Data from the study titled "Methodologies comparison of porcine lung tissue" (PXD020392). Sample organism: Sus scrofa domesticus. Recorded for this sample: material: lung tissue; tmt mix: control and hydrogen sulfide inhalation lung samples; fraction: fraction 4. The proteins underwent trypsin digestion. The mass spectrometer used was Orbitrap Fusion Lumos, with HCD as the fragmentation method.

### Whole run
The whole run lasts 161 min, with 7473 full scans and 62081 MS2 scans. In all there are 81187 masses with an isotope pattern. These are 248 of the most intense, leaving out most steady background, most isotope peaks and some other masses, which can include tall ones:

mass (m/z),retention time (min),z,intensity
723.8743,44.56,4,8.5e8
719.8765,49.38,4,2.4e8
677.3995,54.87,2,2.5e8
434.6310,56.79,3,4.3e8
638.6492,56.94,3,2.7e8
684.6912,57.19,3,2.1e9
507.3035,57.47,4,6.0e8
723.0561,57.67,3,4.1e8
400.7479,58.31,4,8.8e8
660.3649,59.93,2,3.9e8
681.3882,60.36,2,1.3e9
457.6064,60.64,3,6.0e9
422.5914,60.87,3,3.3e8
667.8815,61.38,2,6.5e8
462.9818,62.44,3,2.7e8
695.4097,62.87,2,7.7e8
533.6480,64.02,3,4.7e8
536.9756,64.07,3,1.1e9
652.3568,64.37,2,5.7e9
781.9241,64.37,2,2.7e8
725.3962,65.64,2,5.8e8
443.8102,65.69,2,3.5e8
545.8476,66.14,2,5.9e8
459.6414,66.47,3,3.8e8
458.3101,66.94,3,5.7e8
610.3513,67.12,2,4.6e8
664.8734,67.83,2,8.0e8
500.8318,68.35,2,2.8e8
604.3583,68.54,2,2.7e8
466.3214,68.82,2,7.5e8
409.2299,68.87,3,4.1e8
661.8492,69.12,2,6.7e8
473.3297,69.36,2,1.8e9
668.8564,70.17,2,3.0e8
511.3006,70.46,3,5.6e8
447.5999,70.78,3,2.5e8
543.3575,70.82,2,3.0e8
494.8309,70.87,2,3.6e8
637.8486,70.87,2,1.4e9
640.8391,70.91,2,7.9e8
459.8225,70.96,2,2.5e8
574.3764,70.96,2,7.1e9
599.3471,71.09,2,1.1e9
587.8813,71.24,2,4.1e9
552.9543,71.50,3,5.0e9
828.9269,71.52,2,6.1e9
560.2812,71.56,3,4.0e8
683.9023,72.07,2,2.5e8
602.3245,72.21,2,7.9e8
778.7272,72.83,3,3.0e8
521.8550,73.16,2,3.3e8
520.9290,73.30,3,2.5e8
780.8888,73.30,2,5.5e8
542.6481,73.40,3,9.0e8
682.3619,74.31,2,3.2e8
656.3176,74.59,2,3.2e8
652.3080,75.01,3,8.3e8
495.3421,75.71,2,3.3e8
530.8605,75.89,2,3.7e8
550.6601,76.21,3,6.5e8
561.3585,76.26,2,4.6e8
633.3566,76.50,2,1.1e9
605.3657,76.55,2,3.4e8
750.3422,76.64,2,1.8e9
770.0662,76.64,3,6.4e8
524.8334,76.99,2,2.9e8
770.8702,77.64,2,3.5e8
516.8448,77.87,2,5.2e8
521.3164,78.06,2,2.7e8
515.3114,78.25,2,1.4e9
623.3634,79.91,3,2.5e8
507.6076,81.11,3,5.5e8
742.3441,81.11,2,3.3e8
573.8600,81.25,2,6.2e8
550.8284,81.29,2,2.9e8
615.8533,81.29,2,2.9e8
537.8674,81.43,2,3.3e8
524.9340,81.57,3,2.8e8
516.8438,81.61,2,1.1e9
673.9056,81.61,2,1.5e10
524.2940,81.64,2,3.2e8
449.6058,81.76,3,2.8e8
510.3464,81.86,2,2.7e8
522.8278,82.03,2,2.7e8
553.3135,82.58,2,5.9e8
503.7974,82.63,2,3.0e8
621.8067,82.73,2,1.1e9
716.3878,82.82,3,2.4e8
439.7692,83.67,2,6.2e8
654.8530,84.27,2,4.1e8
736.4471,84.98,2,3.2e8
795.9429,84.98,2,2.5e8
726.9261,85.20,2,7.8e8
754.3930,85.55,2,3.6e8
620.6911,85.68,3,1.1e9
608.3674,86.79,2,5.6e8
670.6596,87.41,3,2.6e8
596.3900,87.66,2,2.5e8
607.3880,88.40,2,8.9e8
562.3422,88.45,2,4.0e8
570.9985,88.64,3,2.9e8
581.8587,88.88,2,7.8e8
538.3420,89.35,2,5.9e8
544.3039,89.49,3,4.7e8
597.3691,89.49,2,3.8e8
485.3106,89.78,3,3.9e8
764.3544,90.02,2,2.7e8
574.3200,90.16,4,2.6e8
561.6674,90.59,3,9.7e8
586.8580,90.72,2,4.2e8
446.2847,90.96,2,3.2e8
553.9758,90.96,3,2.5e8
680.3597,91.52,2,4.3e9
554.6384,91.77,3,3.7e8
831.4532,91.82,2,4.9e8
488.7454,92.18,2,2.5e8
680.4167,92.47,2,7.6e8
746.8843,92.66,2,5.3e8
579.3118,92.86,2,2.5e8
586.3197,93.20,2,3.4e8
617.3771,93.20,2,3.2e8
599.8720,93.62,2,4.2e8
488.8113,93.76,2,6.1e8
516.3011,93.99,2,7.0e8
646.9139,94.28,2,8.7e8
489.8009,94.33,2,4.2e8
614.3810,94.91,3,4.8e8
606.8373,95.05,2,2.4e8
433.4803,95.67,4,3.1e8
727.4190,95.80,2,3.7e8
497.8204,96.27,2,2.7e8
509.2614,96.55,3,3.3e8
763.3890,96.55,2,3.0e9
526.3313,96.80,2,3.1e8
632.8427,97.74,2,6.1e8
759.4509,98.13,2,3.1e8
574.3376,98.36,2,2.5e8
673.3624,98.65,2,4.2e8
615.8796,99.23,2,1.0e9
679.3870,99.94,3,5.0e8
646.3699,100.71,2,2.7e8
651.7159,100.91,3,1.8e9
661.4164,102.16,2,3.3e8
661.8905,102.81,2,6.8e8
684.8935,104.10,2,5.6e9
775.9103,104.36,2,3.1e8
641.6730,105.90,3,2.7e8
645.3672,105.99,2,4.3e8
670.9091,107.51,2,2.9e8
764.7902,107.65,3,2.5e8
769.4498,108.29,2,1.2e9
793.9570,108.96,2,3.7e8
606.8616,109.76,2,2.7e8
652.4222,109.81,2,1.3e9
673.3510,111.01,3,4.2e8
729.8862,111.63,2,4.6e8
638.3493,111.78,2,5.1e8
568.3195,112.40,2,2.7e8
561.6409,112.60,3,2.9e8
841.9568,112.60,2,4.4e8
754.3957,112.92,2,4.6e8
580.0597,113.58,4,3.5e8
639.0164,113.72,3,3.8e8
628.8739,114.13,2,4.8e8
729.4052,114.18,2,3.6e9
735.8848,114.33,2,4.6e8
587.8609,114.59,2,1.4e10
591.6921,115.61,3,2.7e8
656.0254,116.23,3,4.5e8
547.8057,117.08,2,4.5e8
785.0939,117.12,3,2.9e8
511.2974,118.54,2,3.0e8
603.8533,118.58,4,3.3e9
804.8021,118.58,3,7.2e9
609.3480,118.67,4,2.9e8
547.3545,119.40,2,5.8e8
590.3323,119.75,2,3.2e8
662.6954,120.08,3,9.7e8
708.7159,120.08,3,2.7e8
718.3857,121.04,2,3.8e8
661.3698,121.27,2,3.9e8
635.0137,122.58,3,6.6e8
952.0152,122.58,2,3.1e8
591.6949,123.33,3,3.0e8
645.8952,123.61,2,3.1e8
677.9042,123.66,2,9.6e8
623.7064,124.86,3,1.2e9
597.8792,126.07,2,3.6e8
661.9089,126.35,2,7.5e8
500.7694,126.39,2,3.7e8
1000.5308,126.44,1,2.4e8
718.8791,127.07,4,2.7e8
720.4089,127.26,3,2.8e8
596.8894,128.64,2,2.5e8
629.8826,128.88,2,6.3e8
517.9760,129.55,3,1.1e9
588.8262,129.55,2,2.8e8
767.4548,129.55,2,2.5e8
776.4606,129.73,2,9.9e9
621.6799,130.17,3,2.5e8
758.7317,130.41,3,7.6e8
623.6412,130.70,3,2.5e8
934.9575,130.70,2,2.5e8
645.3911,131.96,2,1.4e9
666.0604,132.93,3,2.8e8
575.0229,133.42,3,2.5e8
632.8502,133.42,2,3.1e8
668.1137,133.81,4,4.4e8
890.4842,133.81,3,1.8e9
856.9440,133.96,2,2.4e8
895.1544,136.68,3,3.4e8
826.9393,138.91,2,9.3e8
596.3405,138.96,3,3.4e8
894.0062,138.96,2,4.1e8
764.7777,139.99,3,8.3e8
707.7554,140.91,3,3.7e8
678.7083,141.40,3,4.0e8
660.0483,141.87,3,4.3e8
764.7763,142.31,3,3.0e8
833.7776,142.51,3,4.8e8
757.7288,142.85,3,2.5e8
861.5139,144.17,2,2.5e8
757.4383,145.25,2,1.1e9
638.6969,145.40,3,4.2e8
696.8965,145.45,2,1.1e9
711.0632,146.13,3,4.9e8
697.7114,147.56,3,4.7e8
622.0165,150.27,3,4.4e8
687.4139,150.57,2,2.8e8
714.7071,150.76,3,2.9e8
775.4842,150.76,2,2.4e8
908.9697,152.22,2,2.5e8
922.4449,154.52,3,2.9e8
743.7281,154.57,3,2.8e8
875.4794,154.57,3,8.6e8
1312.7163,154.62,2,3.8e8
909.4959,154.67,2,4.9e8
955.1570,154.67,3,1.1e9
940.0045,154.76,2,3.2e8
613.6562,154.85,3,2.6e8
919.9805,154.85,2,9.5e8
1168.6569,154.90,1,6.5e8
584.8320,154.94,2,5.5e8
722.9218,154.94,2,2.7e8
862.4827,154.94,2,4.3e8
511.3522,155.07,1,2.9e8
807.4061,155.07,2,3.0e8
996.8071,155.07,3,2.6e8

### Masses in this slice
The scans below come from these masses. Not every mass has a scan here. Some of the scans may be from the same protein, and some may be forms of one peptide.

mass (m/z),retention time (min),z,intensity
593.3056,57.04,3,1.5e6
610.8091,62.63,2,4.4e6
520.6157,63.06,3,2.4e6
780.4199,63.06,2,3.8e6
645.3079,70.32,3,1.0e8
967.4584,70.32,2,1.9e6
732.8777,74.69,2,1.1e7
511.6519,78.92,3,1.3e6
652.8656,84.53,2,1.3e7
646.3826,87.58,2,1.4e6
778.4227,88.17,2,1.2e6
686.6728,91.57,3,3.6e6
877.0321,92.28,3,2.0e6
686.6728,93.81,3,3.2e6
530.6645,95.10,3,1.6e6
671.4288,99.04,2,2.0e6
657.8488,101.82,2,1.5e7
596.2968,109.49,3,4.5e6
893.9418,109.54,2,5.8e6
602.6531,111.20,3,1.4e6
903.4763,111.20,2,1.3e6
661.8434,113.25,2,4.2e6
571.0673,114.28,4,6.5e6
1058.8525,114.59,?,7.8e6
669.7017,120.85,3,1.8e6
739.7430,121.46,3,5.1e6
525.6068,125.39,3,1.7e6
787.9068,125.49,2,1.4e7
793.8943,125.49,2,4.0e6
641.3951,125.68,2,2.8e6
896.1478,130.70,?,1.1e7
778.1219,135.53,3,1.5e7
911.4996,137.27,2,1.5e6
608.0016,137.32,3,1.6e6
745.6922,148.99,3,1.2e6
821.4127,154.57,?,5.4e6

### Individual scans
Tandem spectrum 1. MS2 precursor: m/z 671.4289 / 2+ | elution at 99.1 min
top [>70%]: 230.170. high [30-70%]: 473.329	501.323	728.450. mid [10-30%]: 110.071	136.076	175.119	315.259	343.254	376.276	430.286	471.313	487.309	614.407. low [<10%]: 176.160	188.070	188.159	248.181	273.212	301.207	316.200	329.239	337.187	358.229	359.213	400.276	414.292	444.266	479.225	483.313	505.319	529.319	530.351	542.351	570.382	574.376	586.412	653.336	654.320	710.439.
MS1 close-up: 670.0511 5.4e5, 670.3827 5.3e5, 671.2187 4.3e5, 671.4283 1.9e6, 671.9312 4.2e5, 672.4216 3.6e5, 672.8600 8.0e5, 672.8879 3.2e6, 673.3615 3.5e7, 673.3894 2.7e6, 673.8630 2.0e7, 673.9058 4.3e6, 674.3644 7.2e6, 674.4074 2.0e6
What it could be:
#1 (+229.16)-ISALPGTPK(+229.16) [0.99]
Source protein: Fc gamma receptor IIb (FCGR2B, A0A8D2C7P2)
Ion assignments: 376.276 is y1, 473.329 is y2, 574.376 is y3, 316.200 is y4^2, 728.450 is y5, 343.254 is b1, 430.286 is b2, 501.323 is b3, 614.407 is b4, 710.439 is y5-H2O, 483.313 is b3-H2O, 315.259 is a1, 586.412 is a4, 230.170 is intact tag

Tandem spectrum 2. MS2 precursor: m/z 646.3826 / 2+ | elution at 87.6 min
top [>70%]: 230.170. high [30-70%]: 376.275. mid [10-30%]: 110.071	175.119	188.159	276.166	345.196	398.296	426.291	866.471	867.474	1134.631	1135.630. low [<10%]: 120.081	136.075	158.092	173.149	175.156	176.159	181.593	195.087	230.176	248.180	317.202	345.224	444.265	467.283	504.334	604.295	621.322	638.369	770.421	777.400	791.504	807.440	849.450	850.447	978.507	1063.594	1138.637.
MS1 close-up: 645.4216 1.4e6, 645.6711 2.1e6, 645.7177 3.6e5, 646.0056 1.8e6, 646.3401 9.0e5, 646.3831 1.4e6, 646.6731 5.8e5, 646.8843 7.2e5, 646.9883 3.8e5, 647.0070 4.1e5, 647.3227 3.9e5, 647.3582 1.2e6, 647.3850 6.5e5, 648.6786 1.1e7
What it could be:
#1 (+229.16)-PVPPLGPETR [0.70]
Source protein: Ral GTPase-activating protein subunit beta (RALGAPB, A0A8D0NW73), if the peptide is right
Ion assignments: 175.119 is y1, 276.166 is y2, 866.471 is y8, 426.291 is b2, 158.092 is y1-NH3, 849.450 is y8-NH3, 398.296 is a2, 230.170 is intact tag

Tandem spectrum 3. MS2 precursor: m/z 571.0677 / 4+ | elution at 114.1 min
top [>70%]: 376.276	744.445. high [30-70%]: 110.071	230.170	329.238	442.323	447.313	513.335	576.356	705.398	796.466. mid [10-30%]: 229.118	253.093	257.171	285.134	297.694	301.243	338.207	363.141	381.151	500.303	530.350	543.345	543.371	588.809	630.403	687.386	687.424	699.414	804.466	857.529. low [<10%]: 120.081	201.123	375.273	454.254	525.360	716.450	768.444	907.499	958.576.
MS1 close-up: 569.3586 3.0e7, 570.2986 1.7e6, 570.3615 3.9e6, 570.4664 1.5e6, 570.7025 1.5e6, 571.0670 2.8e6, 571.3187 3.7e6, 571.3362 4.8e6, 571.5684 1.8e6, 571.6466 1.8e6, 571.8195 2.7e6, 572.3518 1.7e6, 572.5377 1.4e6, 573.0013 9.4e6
What it could be:
#1 (+229.16)-VITSGGITFHDQPWHK(+229.16) [0.99]
Source protein: Four and a half LIM domains protein 5 (FHL5, A0A4X1VJU8)
Ion assignments: 376.276 is y1, 513.335 is y2, 257.171 is y2^2, 699.414 is y3, 796.466 is y4, 588.809 is y7^2, 329.238 is b1, 442.323 is b2, 543.371 is b3, 630.403 is b4, 687.424 is b5, 744.445 is b6, 857.529 is b7, 958.576 is b8, 907.499 is y5-NH3, 454.254 is y5-NH3^2, 525.360 is b3-H2O, 301.243 is a1, 716.450 is a6, 253.093 is HD internal, 285.134 is FH internal, 381.151 is HDQ internal, 110.071 is Imm-H, 120.081 is Imm-F, 230.170 is intact tag

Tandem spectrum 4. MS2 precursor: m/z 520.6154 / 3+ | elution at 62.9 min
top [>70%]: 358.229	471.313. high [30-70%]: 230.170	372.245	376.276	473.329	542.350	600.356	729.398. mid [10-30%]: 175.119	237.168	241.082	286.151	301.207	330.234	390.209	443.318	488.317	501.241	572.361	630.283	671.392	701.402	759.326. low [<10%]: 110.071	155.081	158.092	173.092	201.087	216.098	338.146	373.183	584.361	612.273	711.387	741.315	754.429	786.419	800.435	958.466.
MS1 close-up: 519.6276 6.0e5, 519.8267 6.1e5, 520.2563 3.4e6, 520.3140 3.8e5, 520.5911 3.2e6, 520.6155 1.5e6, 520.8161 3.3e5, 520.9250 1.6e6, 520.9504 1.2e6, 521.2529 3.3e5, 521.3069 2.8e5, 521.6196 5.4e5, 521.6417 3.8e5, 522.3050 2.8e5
What it could be:
#1 (+229.16)-AAVAEDGDEPK(+229.16) [0.99]
Source protein: DNA repair nuclease/redox regulator APEX1 (APEX1, A0A8D0YHX9)
Ion assignments: 376.276 is y1, 473.329 is y2, 237.168 is y2^2, 301.207 is b1, 372.245 is b2, 471.313 is b3, 542.350 is b4, 671.392 is b5, 786.419 is b6, 958.466 is b8, 584.361 is y3-H2O, 443.318 is a3, 173.092 is AE-CO internal, 201.087 is AE internal, 230.170 is intact tag

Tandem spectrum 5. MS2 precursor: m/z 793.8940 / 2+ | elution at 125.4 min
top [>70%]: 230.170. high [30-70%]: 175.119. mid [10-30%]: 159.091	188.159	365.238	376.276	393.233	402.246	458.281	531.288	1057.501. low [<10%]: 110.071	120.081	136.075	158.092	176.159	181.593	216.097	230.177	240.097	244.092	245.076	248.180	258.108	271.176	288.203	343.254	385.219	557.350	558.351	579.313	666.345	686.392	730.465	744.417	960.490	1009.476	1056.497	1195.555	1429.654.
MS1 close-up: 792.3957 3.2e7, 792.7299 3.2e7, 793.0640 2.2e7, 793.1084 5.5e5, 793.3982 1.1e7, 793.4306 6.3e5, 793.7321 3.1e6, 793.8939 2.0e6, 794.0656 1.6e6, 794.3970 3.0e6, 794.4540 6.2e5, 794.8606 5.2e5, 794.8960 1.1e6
What it could be:
#1 (+229.16)-YWSQFDENIR [0.99]
Source protein: E3 ubiquitin protein ligase (RNF20, A0A0B8RSB1)
Ion assignments: 175.119 is y1, 288.203 is y2, 402.246 is y3, 531.288 is y4, 393.233 is b1, 579.313 is b2, 666.345 is b3, 1056.497 is b6, 158.092 is y1-NH3, 271.176 is y2-NH3, 385.219 is y3-NH3, 365.238 is a1, 216.097 is SQ internal, 244.092 is EN internal, 245.076 is DE internal, 120.081 is Imm-F, 136.075 is Imm-Y, 159.091 is Imm-W, 230.170 is intact tag

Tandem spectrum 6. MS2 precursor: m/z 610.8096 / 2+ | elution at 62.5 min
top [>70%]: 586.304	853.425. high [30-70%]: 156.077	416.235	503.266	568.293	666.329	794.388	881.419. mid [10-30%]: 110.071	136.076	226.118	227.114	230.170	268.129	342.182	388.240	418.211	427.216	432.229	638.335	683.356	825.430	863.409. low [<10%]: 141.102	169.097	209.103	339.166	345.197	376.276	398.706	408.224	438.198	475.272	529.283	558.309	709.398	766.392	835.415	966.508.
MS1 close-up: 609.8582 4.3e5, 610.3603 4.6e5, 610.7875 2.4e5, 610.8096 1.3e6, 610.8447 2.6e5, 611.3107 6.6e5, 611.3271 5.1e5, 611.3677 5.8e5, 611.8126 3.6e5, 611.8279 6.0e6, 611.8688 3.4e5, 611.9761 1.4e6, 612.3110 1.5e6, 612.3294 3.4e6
What it could be:
#1 (+229.16)-DSAYQSIAH [0.99]
Source protein: LEM domain-containing protein (A0A8D0N109)
Ion assignments: 156.077 is y1, 227.114 is y2, 345.197 is b1, 432.229 is b2, 503.266 is b3, 666.329 is b4, 794.388 is b5, 881.419 is b6, 209.103 is y2-H2O, 863.409 is b6-H2O, 475.272 is a3, 638.335 is a4, 766.392 is a5, 853.425 is a6, 110.071 is Imm-H, 136.076 is Imm-Y, 230.170 is intact tag

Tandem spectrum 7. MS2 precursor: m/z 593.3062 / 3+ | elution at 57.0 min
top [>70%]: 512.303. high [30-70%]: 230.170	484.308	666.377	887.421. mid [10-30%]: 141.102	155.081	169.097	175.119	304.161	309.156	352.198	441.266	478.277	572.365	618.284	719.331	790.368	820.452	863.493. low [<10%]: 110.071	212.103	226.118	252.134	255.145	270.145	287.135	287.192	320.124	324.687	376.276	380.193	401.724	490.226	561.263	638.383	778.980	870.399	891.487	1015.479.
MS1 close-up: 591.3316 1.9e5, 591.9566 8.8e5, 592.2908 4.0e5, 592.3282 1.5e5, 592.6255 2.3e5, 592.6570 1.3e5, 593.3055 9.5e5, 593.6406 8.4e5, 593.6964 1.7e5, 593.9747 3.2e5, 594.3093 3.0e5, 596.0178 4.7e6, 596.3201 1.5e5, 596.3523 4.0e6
What it could be:
#1 (+229.16)-GPGAPGPGAPATGAGEER [0.99]
Source protein: Alpha-2A adrenergic receptor (ADRA2A, P18871)
Ion assignments: 175.119 is y1, 304.161 is y2, 490.226 is y4, 561.263 is y5, 618.284 is y6, 719.331 is y7, 790.368 is y8, 887.421 is y9, 1015.479 is y11, 287.192 is b1, 441.266 is b3, 512.303 is b4, 666.377 is b6, 820.452 is b8, 891.487 is b9, 287.135 is y2-NH3, 870.399 is y9-NH3, 484.308 is a4, 638.383 is a6, 863.493 is a9, 141.102 is AP-CO internal, 155.081 is PG internal, 169.097 is AP internal, 212.103 is GPG internal, 226.118 is PGA internal, 252.134 is PGP internal, 270.145 is PAT internal, 309.156 is PGPG internal, 380.193 is PGAPG internal, 230.170 is intact tag

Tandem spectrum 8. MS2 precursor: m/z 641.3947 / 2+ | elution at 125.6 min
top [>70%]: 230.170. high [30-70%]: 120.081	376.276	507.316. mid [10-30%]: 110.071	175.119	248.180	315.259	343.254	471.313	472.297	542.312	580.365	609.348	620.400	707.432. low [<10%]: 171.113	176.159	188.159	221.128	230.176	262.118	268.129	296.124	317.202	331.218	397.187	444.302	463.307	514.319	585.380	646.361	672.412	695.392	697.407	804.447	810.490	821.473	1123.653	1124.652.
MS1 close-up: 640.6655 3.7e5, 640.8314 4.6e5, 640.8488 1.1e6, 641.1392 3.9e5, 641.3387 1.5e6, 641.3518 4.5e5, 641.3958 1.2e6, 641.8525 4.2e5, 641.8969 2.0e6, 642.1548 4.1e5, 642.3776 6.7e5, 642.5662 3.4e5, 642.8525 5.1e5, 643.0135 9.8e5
What it could be:
#1 (+229.16)-LELSFSK(+229.16) [0.99]
Source protein: N-myc-interactor (A0A8D1XPE2)
Ion assignments: 376.276 is y1, 463.307 is y2, 697.407 is y4, 810.490 is y5, 343.254 is b1, 472.297 is b2, 585.380 is b3, 672.412 is b4, 315.259 is a1, 444.302 is a2, 120.081 is Imm-F, 230.170 is intact tag

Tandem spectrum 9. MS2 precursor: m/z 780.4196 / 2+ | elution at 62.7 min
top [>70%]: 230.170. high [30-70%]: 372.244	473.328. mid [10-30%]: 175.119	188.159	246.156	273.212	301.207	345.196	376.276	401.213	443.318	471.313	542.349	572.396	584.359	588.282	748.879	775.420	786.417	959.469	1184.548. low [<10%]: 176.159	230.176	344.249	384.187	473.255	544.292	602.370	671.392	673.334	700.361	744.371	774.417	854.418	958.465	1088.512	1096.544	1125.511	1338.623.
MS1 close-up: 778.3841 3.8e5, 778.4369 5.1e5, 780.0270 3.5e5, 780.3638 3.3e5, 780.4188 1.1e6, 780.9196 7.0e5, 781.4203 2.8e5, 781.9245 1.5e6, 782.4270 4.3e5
The same neutral mass as scan 4, at another charge and at about the same time. Shared peaks include scan 4's b2, b3, b4, b5, b6, b8, y1 and y2.
What it could be:
#1 (+229.16)-AAVAEDGDEPK(+229.16) [0.99]
Source protein: DNA repair nuclease/redox regulator APEX1 (APEX1, A0A8D0YHX9)
Ion assignments: 376.276 is y1, 473.328 is y2, 602.370 is y3, 774.417 is y5, 301.207 is b1, 372.244 is b2, 471.313 is b3, 542.349 is b4, 671.392 is b5, 786.417 is b6, 958.465 is b8, 584.359 is y3-H2O, 273.212 is a1, 344.249 is a2, 443.318 is a3, 230.170 is intact tag

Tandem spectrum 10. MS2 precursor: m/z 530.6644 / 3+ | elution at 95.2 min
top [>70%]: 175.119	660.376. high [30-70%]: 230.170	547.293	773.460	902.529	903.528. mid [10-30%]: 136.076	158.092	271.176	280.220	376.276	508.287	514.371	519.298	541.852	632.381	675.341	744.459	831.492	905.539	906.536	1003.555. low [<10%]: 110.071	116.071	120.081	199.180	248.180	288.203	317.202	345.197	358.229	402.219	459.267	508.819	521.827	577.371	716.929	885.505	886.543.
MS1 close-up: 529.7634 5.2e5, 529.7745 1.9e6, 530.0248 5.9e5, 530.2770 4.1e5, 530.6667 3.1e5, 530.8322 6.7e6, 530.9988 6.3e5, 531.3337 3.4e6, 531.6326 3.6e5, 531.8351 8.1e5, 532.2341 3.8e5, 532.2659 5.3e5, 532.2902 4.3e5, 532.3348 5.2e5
What it could be:
#1 (+229.16)-K(+229.16)PAVIDAYVR [0.90]
Source protein: Transcription initiation factor TFIID subunit (TAF1, A0A4X1VUL0)
Ion assignments: 175.119 is y1, 508.287 is y4, 1003.555 is y9, 541.852 is b6^2, 577.371 is b7^2, 158.092 is y1-NH3, 136.076 is Imm-Y, 230.170 is intact tag

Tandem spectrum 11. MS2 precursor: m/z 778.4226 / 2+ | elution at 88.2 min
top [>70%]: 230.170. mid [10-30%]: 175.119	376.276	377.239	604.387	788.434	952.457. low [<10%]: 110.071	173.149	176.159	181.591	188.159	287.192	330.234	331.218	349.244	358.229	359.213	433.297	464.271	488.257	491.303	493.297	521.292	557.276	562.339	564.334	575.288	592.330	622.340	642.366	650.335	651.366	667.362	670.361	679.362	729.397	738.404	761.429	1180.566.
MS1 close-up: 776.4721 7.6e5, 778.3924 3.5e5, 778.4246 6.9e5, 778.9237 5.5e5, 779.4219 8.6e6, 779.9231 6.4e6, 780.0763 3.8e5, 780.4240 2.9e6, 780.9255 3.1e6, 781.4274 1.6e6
What it could be:
#1 (+229.16)-FSQSTGDIDK(+229.16) [0.99]
Source protein: Transcription initiation factor TFIID subunit (TAF1, A0A4X1VUL0)
Ion assignments: 376.276 is y1, 491.303 is y2, 604.387 is y3, 377.239 is b1, 464.271 is b2, 592.330 is b3, 679.362 is b4, 952.457 is b7, 1180.566 is b9, 349.244 is a1, 564.334 is a3, 651.366 is a4, 230.170 is intact tag

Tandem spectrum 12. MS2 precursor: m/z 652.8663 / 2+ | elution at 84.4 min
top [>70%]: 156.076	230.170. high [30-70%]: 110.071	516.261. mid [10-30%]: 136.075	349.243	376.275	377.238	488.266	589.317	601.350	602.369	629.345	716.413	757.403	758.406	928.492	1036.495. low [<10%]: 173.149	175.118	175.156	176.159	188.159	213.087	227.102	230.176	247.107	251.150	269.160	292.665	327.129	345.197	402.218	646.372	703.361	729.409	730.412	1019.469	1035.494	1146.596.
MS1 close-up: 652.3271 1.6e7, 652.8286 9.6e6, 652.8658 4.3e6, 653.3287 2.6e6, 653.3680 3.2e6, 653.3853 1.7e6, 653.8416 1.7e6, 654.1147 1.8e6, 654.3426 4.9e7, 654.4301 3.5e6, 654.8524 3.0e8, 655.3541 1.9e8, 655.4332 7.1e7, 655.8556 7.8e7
What it could be:
#1 (+229.16)-FPDNPEK(+229.16) [0.95]
Source protein: Beta-catenin-like protein 1 (A0A8D1Z6J3)
Ion assignments: 376.275 is y1, 602.369 is y3, 716.413 is y4, 928.492 is y6, 377.238 is b1, 589.317 is b3, 703.361 is b4, 349.243 is a1, 230.170 is intact tag

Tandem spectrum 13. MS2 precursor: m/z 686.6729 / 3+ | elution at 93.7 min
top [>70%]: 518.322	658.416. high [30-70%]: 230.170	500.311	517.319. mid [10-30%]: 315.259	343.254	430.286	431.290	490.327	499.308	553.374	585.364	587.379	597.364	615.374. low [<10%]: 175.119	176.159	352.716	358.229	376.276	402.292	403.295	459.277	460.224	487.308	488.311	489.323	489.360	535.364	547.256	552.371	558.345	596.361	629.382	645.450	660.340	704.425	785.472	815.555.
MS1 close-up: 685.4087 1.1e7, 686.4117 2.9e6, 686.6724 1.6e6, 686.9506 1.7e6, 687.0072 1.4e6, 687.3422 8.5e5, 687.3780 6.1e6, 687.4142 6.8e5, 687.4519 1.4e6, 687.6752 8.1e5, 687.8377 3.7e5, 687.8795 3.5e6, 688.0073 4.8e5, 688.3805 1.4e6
What it could be:
#1 (+229.16)-DDSLFSSEEDGK(+229.16)DR [0.90]
Source protein: LEM domain-containing protein (A0A8D0N109)
Ion assignments: 175.119 is y1, 704.425 is y4, 352.716 is y4^2, 460.224 is b2, 547.256 is b3, 660.340 is b4, 230.170 is intact tag

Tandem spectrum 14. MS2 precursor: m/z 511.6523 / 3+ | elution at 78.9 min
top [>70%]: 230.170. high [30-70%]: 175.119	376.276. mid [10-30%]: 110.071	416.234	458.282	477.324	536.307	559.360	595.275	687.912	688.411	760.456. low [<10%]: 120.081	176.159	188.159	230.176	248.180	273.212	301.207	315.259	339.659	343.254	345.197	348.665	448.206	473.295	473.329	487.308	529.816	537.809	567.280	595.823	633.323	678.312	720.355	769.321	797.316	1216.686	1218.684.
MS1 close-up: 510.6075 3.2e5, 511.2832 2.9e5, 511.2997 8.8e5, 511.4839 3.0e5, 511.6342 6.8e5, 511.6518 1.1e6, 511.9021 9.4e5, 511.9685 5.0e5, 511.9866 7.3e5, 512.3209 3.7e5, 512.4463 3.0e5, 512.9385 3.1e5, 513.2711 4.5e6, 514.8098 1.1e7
What it could be:
#1 (+229.16)-ADK(+229.16)PWTK(+229.16) [0.99]
Source protein: Phosphatase and actin regulator 4 (MED18, A0A4X1TMH9)
Ion assignments: 376.276 is y1, 477.324 is y2, 760.456 is y4, 559.360 is y5^2, 301.207 is b1, 416.234 is b2, 273.212 is a1, 230.170 is intact tag

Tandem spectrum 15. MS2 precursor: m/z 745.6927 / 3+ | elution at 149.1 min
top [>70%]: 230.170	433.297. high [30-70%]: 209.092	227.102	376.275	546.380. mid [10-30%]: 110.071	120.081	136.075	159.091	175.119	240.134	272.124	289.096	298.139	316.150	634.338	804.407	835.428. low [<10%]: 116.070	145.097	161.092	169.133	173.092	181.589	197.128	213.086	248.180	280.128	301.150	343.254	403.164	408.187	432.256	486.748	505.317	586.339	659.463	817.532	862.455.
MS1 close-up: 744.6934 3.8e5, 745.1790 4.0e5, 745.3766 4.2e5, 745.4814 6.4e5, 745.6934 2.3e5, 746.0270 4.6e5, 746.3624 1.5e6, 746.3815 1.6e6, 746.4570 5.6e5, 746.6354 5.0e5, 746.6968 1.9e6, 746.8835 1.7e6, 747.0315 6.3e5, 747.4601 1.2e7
What it could be:
#1 (+42.01)-TTAQFDC(+57.02)QYC(+57.02)TASLLGK(+229.16) [0.90]
Source protein: Four and a half LIM domains protein 5 (FHL5, A0A4X1VJU8)
Ion assignments: 376.275 is y1, 433.297 is y2, 546.380 is y3, 659.463 is y4, 817.532 is y6, 316.150 is b3, 227.102 is b2-H2O, 298.139 is b3-H2O, 116.070 is a1, 145.097 is TA-CO internal, 173.092 is TA internal, 289.096 is C(+57.02)Q internal, 301.150 is TAQ internal, 120.081 is Imm-F, 136.075 is Imm-Y, 230.170 is intact tag

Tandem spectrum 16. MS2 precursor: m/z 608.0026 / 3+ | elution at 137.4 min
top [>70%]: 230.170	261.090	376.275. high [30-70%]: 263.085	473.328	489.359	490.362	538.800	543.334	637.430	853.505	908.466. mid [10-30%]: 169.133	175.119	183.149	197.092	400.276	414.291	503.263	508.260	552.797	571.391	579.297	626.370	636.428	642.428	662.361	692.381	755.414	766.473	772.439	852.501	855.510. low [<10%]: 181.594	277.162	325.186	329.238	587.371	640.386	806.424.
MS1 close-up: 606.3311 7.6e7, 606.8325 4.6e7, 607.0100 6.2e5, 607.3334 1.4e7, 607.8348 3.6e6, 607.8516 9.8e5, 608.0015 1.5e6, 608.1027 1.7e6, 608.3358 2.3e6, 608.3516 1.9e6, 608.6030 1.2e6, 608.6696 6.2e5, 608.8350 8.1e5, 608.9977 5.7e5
What it could be:
#1 (+229.16)-DYALNTDSAAGLLIR [0.90]
Source protein: Ral GTPase-activating protein subunit beta (RALGAPB, A0A8D0NW73)
Ion assignments: 175.119 is y1, 571.391 is y5, 642.428 is y6, 508.260 is b2, 579.297 is b3, 692.381 is b4, 806.424 is b5, 230.170 is intact tag

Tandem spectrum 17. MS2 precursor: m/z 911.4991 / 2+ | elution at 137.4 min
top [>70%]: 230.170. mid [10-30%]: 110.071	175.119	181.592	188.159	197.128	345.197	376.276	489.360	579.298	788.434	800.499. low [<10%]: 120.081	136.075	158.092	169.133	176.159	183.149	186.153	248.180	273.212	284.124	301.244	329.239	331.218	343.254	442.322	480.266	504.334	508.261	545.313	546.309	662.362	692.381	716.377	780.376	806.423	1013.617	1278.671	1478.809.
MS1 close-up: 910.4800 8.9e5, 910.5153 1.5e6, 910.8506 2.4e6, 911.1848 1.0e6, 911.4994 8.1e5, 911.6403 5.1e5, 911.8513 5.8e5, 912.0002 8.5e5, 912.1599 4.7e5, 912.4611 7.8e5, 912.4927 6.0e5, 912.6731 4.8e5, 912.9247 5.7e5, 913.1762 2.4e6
Same neutral mass as scan 16, at another charge and at about the same time. Recurring here: scan 16's b2, b3, b4, b5 and y1.
What it could be:
#1 (+229.16)-DYALNTDSAAGLLIR [0.99]
Source protein: Ral GTPase-activating protein subunit beta (RALGAPB, A0A8D0NW73)
Ion assignments: 175.119 is y1, 800.499 is y8, 345.197 is b1, 508.261 is b2, 579.298 is b3, 692.381 is b4, 806.423 is b5, 158.092 is y1-NH3, 480.266 is a2, 136.075 is Imm-Y, 230.170 is intact tag

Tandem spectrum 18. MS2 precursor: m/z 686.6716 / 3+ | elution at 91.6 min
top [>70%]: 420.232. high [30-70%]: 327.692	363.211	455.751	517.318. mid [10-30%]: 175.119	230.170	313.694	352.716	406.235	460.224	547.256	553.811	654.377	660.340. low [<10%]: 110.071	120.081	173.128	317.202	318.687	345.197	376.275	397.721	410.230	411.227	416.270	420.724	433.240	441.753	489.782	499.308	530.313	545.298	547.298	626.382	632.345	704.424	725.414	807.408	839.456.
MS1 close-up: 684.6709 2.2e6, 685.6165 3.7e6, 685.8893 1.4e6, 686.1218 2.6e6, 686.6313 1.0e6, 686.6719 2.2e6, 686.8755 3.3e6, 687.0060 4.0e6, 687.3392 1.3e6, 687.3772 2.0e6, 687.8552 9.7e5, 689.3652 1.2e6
Same precursor as scan 13, but 2 min earlier. Recurring here: that scan's b2, b3, b4, y1, y4 and y4^2.
What it could be:
#1 (+229.16)-DDSLFSSEEDGK(+229.16)DR [0.99]
Source protein: LEM domain-containing protein (A0A8D0N109)
Ion assignments: 175.119 is y1, 704.424 is y4, 352.716 is y4^2, 410.230 is y5^2, 345.197 is b1, 460.224 is b2, 547.256 is b3, 660.340 is b4, 807.408 is b5, 317.202 is a1, 632.345 is a4, 120.081 is Imm-F, 230.170 is intact tag

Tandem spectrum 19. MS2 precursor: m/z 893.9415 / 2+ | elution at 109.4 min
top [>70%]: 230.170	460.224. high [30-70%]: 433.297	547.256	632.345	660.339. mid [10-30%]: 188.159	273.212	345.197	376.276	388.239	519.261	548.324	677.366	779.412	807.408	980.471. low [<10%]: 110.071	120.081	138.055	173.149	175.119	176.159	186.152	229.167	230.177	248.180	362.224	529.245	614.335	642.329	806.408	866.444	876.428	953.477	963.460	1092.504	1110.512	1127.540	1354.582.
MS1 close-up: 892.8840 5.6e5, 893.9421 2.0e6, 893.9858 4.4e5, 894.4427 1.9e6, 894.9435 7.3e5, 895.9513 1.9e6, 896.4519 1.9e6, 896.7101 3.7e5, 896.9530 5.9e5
Relative to scan 18, the neutral mass is about 271.12 Da lighter. The peaks in common include that scan's b1, b2, b3, b4 and b5. Moved by the same mass: scan 18's y4 to 433.297 (y2 here).
What it could be:
#1 (+229.16)-DDSLFSSEEDGK(+229.16) [0.99]
Source protein: LEM domain-containing protein (A0A8D0N109)
Ion assignments: 376.276 is y1, 433.297 is y2, 548.324 is y3, 677.366 is y4, 806.408 is y5, 980.471 is y7, 1127.540 is y8, 345.197 is b1, 460.224 is b2, 547.256 is b3, 660.339 is b4, 807.408 is b5, 1110.512 is b8, 1354.582 is b10, 529.245 is b3-H2O, 642.329 is b4-H2O, 876.428 is b6-H2O, 963.460 is b7-H2O, 1092.504 is b8-H2O, 519.261 is a3, 632.345 is a4, 779.412 is a5, 120.081 is Imm-F, 230.170 is intact tag

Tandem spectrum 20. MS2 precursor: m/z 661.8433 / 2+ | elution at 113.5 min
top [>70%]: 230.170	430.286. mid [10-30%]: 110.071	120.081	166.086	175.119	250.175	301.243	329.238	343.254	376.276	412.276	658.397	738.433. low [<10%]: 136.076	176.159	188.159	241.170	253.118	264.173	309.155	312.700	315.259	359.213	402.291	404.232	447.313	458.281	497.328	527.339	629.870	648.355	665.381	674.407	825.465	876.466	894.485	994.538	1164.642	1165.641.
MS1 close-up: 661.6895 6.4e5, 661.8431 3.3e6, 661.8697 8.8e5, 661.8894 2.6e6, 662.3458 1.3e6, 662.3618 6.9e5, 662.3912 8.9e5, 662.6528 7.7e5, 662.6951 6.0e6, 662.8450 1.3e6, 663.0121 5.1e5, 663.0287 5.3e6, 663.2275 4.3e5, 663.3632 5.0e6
What it could be:
#1 (+229.16)-LSPPNSSASSF [0.99]
Source protein: LEM domain-containing protein (A0A8D0N109)
Ion assignments: 166.086 is y1, 253.118 is y2, 343.254 is b1, 430.286 is b2, 527.339 is b3, 738.433 is b5, 825.465 is b6, 412.276 is b2-H2O, 894.485 is b7-H2O, 315.259 is a1, 402.291 is a2, 309.155 is PPN internal, 120.081 is Imm-F, 230.170 is intact tag

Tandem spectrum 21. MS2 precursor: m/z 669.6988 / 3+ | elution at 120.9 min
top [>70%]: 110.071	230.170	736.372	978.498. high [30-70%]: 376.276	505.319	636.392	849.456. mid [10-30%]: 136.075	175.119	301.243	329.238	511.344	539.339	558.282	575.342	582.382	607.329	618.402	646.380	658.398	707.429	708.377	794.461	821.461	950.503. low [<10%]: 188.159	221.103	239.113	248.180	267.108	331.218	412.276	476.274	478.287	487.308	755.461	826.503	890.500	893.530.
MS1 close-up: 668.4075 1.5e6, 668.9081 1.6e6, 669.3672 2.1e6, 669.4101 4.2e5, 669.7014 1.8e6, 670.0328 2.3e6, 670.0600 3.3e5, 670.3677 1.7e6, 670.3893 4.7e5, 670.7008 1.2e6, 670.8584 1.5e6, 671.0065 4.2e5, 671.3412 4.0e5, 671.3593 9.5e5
What it could be:
#1 (+229.16)-VM(+15.99)VAPFMETHLEK(+229.16) as its M+1 isotope [0.99]
Source protein: N-myc-interactor (A0A8D1XPE2)
Ion assignments: 376.276 is y1, 505.319 is y2, 618.402 is y3, 755.461 is y4, 329.238 is b1, 476.274 is b2, 575.342 is b3, 646.380 is b4, 890.500 is b6, 487.308 is y2-H2O, 412.276 is b2-CH4SO, 511.344 is b3-CH4SO, 582.382 is b4-CH4SO, 826.503 is b6-CH4SO, 301.243 is a1, 110.071 is Imm-H, 230.170 is intact tag

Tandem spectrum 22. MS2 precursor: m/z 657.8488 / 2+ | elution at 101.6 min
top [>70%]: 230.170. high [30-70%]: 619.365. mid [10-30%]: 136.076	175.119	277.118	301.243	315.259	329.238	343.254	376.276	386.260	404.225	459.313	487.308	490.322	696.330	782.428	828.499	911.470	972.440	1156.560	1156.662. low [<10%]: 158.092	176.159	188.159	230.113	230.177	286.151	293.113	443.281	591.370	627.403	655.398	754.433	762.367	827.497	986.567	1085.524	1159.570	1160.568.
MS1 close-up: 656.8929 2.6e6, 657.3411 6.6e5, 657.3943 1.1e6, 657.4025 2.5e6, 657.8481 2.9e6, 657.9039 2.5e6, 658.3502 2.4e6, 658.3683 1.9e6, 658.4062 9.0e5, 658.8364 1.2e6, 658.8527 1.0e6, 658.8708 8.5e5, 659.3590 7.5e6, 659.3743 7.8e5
What it could be:
#1 (+229.16)-IFEYETQR [0.99]
Source protein: LEM domain-containing protein (A0A8D0N109)
Ion assignments: 175.119 is y1, 404.225 is y3, 696.330 is y5, 972.440 is y7, 343.254 is b1, 490.322 is b2, 619.365 is b3, 782.428 is b4, 911.470 is b5, 158.092 is y1-NH3, 286.151 is y2-NH3, 315.259 is a1, 591.370 is a3, 754.433 is a4, 136.076 is Imm-Y, 230.170 is intact tag

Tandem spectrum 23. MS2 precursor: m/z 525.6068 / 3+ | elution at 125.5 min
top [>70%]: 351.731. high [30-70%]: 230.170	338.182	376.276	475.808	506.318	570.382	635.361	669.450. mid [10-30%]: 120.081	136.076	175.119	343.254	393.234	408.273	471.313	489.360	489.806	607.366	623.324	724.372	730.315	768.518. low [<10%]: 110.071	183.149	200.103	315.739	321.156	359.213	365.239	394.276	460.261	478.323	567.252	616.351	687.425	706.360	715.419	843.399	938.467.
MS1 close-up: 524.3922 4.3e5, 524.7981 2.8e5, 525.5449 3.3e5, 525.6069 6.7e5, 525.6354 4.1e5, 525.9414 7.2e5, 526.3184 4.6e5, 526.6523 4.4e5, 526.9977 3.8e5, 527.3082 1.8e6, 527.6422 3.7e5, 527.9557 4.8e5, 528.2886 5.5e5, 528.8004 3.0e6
What it could be:
#1 (+229.16)-YLEPLYNDYR [0.99]
Source protein: Pre-mRNA-splicing factor 38A (A0A8D0QUI8)
Ion assignments: 175.119 is y1, 338.182 is y2, 567.252 is y4, 730.315 is y5, 843.399 is y6, 393.234 is b1, 506.318 is b2, 635.361 is b3, 321.156 is y2-NH3, 365.239 is a1, 478.323 is a2, 607.366 is a3, 136.076 is Imm-Y, 230.170 is intact tag

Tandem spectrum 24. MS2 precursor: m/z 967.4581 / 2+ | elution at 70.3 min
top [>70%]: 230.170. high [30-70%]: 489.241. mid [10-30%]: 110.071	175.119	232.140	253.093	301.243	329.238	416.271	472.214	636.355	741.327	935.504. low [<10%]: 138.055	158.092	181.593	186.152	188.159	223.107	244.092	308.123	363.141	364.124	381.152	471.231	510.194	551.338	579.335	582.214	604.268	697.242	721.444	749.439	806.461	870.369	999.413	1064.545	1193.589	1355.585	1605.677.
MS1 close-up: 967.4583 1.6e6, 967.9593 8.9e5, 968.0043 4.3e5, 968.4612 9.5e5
What it could be:
#1 (+229.16)-VSYGIGEEEHDQEGR [0.99]
Source protein: DNA repair nuclease/redox regulator APEX1 (APEX1, A0A8D0YHX9)
Ion assignments: 175.119 is y1, 232.140 is y2, 489.241 is y4, 604.268 is y5, 741.327 is y6, 870.369 is y7, 999.413 is y8, 1355.585 is y12, 1605.677 is y14, 329.238 is b1, 416.271 is b2, 579.335 is b3, 636.355 is b4, 749.439 is b5, 806.461 is b6, 935.504 is b7, 1064.545 is b8, 1193.589 is b9, 158.092 is y1-NH3, 471.231 is y4-H2O, 472.214 is y4-NH3, 301.243 is a1, 551.338 is a3, 721.444 is a5, 244.092 is DQ internal, 253.093 is HD internal, 308.123 is SYG internal, 381.152 is HDQ internal, 510.194 is EHDQ internal, 110.071 is Imm-H, 230.170 is intact tag

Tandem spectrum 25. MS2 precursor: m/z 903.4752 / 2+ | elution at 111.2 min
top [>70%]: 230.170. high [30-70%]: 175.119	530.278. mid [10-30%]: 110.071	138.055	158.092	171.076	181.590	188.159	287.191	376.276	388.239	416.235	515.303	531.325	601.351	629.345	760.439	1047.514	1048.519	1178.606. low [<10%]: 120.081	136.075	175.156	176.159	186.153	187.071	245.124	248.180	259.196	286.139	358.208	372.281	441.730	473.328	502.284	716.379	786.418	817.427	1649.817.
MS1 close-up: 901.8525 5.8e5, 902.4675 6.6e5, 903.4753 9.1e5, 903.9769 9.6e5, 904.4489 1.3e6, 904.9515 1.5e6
What it could be:
#1 (+229.16)-GENVSTTEVEGVLSR [0.99]
Source protein: Arachidonate--CoA ligase (A0A8D1UR84)
Ion assignments: 175.119 is y1, 531.325 is y5, 287.191 is b1, 416.235 is b2, 530.278 is b3, 629.345 is b4, 716.379 is b5, 817.427 is b6, 1047.514 is b8, 158.092 is y1-NH3, 245.124 is y2-NH3, 358.208 is y3-NH3, 259.196 is a1, 388.239 is a2, 502.284 is a3, 601.351 is a4, 286.139 is VEG internal, 230.170 is intact tag, 1048.519 is b8+i

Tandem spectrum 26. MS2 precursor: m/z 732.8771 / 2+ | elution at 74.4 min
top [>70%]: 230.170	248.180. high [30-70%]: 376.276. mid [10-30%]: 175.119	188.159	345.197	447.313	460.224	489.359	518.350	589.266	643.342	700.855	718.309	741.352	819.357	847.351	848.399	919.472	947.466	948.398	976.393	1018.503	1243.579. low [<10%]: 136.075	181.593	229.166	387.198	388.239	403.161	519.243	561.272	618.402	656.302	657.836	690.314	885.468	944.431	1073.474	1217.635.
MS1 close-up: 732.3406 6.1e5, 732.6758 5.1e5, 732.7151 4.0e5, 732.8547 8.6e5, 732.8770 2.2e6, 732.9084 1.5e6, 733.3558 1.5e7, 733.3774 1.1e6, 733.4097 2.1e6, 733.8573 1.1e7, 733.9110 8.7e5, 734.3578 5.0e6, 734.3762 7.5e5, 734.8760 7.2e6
What it could be:
#1 (+229.16)-DDEEEELK(+229.16) [0.99]
Source protein: Beta-catenin-like protein 1 (A0A8D1Z6J3)
Ion assignments: 376.276 is y1, 489.359 is y2, 618.402 is y3, 345.197 is b1, 460.224 is b2, 589.266 is b3, 718.309 is b4, 847.351 is b5, 976.393 is b6, 561.272 is a3, 690.314 is a4, 819.357 is a5, 948.398 is a6, 230.170 is intact tag

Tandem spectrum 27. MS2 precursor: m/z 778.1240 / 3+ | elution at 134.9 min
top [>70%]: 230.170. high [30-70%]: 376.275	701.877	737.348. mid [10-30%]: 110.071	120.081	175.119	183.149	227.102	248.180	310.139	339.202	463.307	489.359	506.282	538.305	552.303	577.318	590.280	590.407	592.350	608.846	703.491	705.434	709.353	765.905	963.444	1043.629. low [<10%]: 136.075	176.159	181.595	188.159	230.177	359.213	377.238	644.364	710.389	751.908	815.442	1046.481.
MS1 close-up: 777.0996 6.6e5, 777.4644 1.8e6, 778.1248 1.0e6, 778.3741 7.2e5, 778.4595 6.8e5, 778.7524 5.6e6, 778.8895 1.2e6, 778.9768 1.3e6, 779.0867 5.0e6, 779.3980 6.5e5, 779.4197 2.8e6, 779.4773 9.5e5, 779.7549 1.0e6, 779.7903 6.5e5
What it could be:
#1 (+229.16)-EEK(+229.16)EELADQVLTLK(+229.16) [0.99]
Source protein: E3 ubiquitin protein ligase (RNF20, A0A0B8RSB1)
Ion assignments: 376.275 is y1, 489.359 is y2, 590.407 is y3, 703.491 is y4, 359.213 is b1, 552.303 is b5^2, 608.846 is b6^2, 644.364 is b7^2, 701.877 is b8^2, 765.905 is b9^2, 815.442 is b10^2, 230.170 is intact tag
Likely interfering peptide: (+229.16)-FEAC(+57.02)PETQVPLQLESK(+229.16)/3 at m/z 778.75, with 463.307 is y2, 506.282 is b2, 577.318 is b3, 592.350 is y3, 705.434 is y4, 737.348 is b4, 963.444 is b6, 1043.629 is y7

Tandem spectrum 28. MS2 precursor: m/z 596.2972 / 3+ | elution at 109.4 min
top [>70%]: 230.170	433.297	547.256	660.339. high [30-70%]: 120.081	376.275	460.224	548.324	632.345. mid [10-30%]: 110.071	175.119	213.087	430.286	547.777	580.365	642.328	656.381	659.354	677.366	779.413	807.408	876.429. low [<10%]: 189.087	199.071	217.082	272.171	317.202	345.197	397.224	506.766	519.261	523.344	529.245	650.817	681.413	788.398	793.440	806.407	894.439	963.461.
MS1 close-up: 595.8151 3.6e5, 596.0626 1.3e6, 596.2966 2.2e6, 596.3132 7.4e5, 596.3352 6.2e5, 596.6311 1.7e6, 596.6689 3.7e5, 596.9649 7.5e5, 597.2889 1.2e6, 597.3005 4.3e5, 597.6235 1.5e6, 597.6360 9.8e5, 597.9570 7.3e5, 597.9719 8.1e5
Same neutral mass as scan 19, at another charge and at about the same time. Recurring here: scan 19's b3, b4, b5, y1, y2, y3, y4 and y5.
What it could be:
#1 (+229.16)-DDSLFSSEEDGK(+229.16) [0.99]
Source protein: LEM domain-containing protein (A0A8D0N109)
Ion assignments: 376.275 is y1, 433.297 is y2, 548.324 is y3, 677.366 is y4, 806.407 is y5, 345.197 is b1, 460.224 is b2, 547.256 is b3, 660.339 is b4, 807.408 is b5, 894.439 is b6, 659.354 is y4-H2O, 788.398 is y5-H2O, 529.245 is b3-H2O, 642.328 is b4-H2O, 876.429 is b6-H2O, 963.461 is b7-H2O, 317.202 is a1, 519.261 is a3, 632.345 is a4, 779.413 is a5, 189.087 is SE-CO internal, 199.071 is SE-H2O internal, 217.082 is SE internal, 120.081 is Imm-F, 230.170 is intact tag
Likely interfering peptide: (+229.16)-SIPEHWDHSAVPDTGFK(+229.16)/4 at m/z 596.06, with 430.286 is b2, 523.344 is y2, 580.365 is y3, 656.381 is b4, 681.413 is y4, 793.440 is b5

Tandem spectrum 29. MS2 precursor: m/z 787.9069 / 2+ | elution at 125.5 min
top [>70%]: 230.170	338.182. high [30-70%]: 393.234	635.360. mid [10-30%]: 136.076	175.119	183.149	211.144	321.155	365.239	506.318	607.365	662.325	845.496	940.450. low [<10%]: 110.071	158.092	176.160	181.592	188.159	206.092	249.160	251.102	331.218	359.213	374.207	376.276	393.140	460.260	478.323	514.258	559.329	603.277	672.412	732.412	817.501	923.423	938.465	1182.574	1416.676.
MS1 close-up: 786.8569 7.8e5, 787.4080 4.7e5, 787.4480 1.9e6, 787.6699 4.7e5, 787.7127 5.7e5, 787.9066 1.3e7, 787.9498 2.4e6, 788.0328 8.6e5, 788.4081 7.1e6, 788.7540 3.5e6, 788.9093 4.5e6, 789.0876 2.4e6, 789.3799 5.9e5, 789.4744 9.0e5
The same neutral mass as scan 23, at another charge and at about the same time. Shared peaks include that scan's b1, b2, b3, y1 and y2.
What it could be:
#1 (+229.16)-YLEPLYNDYR [0.99]
Source protein: Pre-mRNA-splicing factor 38A (A0A8D0QUI8)
Ion assignments: 175.119 is y1, 338.182 is y2, 940.450 is y7, 1182.574 is y9, 393.234 is b1, 506.318 is b2, 635.360 is b3, 732.412 is b4, 845.496 is b5, 158.092 is y1-NH3, 321.155 is y2-NH3, 923.423 is y7-NH3, 365.239 is a1, 478.323 is a2, 607.365 is a3, 817.501 is a5, 183.149 is PL-CO internal, 211.144 is PL internal, 374.207 is PLY internal, 393.140 is YND internal, 603.277 is PLYND internal, 136.076 is Imm-Y, 230.170 is intact tag

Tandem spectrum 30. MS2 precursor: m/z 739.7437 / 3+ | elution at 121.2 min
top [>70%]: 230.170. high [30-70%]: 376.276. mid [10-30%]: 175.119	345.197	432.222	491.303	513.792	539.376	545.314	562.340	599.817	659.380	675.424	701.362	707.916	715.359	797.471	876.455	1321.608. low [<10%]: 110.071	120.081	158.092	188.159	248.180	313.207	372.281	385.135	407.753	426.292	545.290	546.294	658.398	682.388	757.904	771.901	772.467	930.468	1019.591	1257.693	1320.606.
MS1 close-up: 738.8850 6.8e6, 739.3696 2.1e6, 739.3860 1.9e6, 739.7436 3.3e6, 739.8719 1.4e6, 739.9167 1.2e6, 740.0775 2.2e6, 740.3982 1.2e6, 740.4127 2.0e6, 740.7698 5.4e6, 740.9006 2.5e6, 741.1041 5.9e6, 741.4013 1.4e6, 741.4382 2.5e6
What it could be:
#1 (+229.16)-DSLLRPDGDGSSLLADK(+229.16) [0.99]
Source protein: ARF like GTPase 6 interacting protein 6 (ARL6IP6, A0A8D1GCU6)
Ion assignments: 376.276 is y1, 491.303 is y2, 562.340 is y3, 675.424 is y4, 1019.591 is y8, 345.197 is b1, 545.314 is b3, 658.398 is b4, 407.753 is b5^2, 513.792 is b7^2, 599.817 is b9^2, 715.359 is b12^2, 771.901 is b13^2, 797.471 is b5-NH3, 385.135 is PDGD internal, 230.170 is intact tag

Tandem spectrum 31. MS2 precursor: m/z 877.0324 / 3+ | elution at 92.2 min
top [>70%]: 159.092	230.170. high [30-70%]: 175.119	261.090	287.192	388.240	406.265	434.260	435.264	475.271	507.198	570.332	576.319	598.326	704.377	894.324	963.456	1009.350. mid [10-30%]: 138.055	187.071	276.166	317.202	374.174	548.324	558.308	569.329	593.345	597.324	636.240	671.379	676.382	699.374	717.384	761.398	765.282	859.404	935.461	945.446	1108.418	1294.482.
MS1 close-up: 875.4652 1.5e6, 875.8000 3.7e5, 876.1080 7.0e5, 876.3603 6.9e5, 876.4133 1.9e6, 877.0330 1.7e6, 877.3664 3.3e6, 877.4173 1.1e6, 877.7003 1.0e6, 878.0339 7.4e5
What it could be:
#1 (+229.16)-SASTQGDSWGEGEVDEEEGC(+57.02)DR [0.99]
Source protein: ARF like GTPase 6 interacting protein 6 (ARL6IP6, A0A8D1GCU6)
Ion assignments: 175.119 is y1, 507.198 is y4, 636.240 is y5, 765.282 is y6, 894.324 is y7, 1009.350 is y8, 1108.418 is y9, 1294.482 is y11, 317.202 is b1, 388.240 is b2, 475.271 is b3, 576.319 is b4, 704.377 is b5, 761.398 is b6, 963.456 is b8, 558.308 is b4-H2O, 859.404 is b7-NH3, 945.446 is b8-H2O, 548.324 is a4, 676.382 is a5, 935.461 is a8, 187.071 is GE internal, 159.092 is Imm-W, 230.170 is intact tag

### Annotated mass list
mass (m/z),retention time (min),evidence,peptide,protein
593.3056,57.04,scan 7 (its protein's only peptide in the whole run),(+229.16)-GPGAPGPGAPATGAGEER,ADRA2A (rests on one peptide)
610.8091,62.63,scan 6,(+229.16)-DSAYQSIAH,LEM domain-containing protein (A0A8D0N109)
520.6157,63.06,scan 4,(+229.16)-AAVAEDGDEPK(+229.16),APEX1
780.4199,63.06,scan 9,(+229.16)-AAVAEDGDEPK(+229.16),APEX1
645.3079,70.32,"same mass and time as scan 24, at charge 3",(+229.16)-VSYGIGEEEHDQEGR,APEX1
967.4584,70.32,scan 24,(+229.16)-VSYGIGEEEHDQEGR,APEX1
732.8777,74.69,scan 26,(+229.16)-DDEEEELK(+229.16),Beta-catenin-like protein 1 (A0A8D1Z6J3)
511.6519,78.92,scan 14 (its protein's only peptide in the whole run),(+229.16)-ADK(+229.16)PWTK(+229.16),MED18 (rests on one peptide)
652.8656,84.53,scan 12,(+229.16)-FPDNPEK(+229.16),Beta-catenin-like protein 1 (A0A8D1Z6J3)
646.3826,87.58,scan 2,(+229.16)-PVPPLGPETR (uncertain),"RALGAPB, if the peptide is right"
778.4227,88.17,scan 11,(+229.16)-FSQSTGDIDK(+229.16),TAF1
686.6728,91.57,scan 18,(+229.16)-DDSLFSSEEDGK(+229.16)DR,LEM domain-containing protein (A0A8D0N109)
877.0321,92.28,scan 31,(+229.16)-SASTQGDSWGEGEVDEEEGC(+57.02)DR,ARL6IP6
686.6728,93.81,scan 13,(+229.16)-DDSLFSSEEDGK(+229.16)DR,LEM domain-containing protein (A0A8D0N109)
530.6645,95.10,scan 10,(+229.16)-K(+229.16)PAVIDAYVR,TAF1
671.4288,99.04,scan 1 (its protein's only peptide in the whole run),(+229.16)-ISALPGTPK(+229.16),FCGR2B (rests on one peptide)
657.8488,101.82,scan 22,(+229.16)-IFEYETQR,LEM domain-containing protein (A0A8D0N109)
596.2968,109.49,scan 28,(+229.16)-DDSLFSSEEDGK(+229.16),LEM domain-containing protein (A0A8D0N109)
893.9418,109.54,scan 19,(+229.16)-DDSLFSSEEDGK(+229.16),LEM domain-containing protein (A0A8D0N109)
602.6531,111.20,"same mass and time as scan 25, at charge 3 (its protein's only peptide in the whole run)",(+229.16)-GENVSTTEVEGVLSR,Arachidonate--CoA ligase (A0A8D1UR84) (rests on one peptide)
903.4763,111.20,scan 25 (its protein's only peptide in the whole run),(+229.16)-GENVSTTEVEGVLSR,Arachidonate--CoA ligase (A0A8D1UR84) (rests on one peptide)
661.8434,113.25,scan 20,(+229.16)-LSPPNSSASSF,LEM domain-containing protein (A0A8D0N109)
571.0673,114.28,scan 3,(+229.16)-VITSGGITFHDQPWHK(+229.16),FHL5
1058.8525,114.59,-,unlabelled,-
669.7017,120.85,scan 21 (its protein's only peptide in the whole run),(+229.16)-VM(+15.99)VAPFMETHLEK(+229.16) as its M+1 isotope,N-myc-interactor (A0A8D1XPE2) (rests on one peptide)
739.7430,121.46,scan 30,(+229.16)-DSLLRPDGDGSSLLADK(+229.16),ARL6IP6
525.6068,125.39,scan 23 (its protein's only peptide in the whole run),(+229.16)-YLEPLYNDYR,Pre-mRNA-splicing factor 38A (A0A8D0QUI8) (rests on one peptide)
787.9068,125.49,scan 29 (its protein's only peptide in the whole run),(+229.16)-YLEPLYNDYR,Pre-mRNA-splicing factor 38A (A0A8D0QUI8) (rests on one peptide)
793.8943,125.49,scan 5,(+229.16)-YWSQFDENIR,RNF20
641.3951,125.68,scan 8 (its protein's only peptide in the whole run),(+229.16)-LELSFSK(+229.16),N-myc-interactor (A0A8D1XPE2) (rests on one peptide)
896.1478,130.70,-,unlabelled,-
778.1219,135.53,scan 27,(+229.16)-EEK(+229.16)EELADQVLTLK(+229.16),RNF20
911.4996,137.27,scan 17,(+229.16)-DYALNTDSAAGLLIR,RALGAPB
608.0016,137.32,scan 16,(+229.16)-DYALNTDSAAGLLIR,RALGAPB
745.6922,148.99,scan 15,(+42.01)-TTAQFDC(+57.02)QYC(+57.02)TASLLGK(+229.16),FHL5
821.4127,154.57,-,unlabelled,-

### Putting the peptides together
- Scans 3 and 15: 2 peptides of Four and a half LIM domains protein 5 (FHL5, A0A4X1VJU8). These scans cover residues 14-30 and 181-196 of its 296 residues.
- Scans 4, 9 and 24: 2 peptides of DNA repair nuclease/redox regulator APEX1 (APEX1, A0A8D0YHX9). These scans cover residues 8-18 and 142-156 of its 318 residues.
- Scans 5 and 27: 2 peptides of E3 ubiquitin protein ligase (RNF20, A0A0B8RSB1). These scans cover residues 96-105 and 779-792 of its 975 residues.
- Scans 6, 13, 18, 19, 20, 22 and 28: 5 peptides of LEM domain-containing protein (A0A8D0N109). These scans cover residues 38-45, 48-58, 137-150 and 158-166 of its 257 residues.
- Scans 8 and 21: 2 peptides of N-myc-interactor (A0A8D1XPE2). These scans cover residues 184-190 and 240-252 of its 315 residues.
- Scans 10 and 11: 2 peptides of Transcription initiation factor TFIID subunit (TAF1, A0A4X1VUL0). These scans cover residues 417-426 and 1283-1292 of its 2001 residues.
- Scans 12 and 26: 2 peptides of Beta-catenin-like protein 1 (A0A8D1Z6J3). These scans cover residues 40-47 and 123-129 of its 583 residues.
- Scans 30 and 31: 2 peptides of ARF like GTPase 6 interacting protein 6 (ARL6IP6, A0A8D1GCU6). These scans cover residues 29-50 and 70-86 of its 225 residues.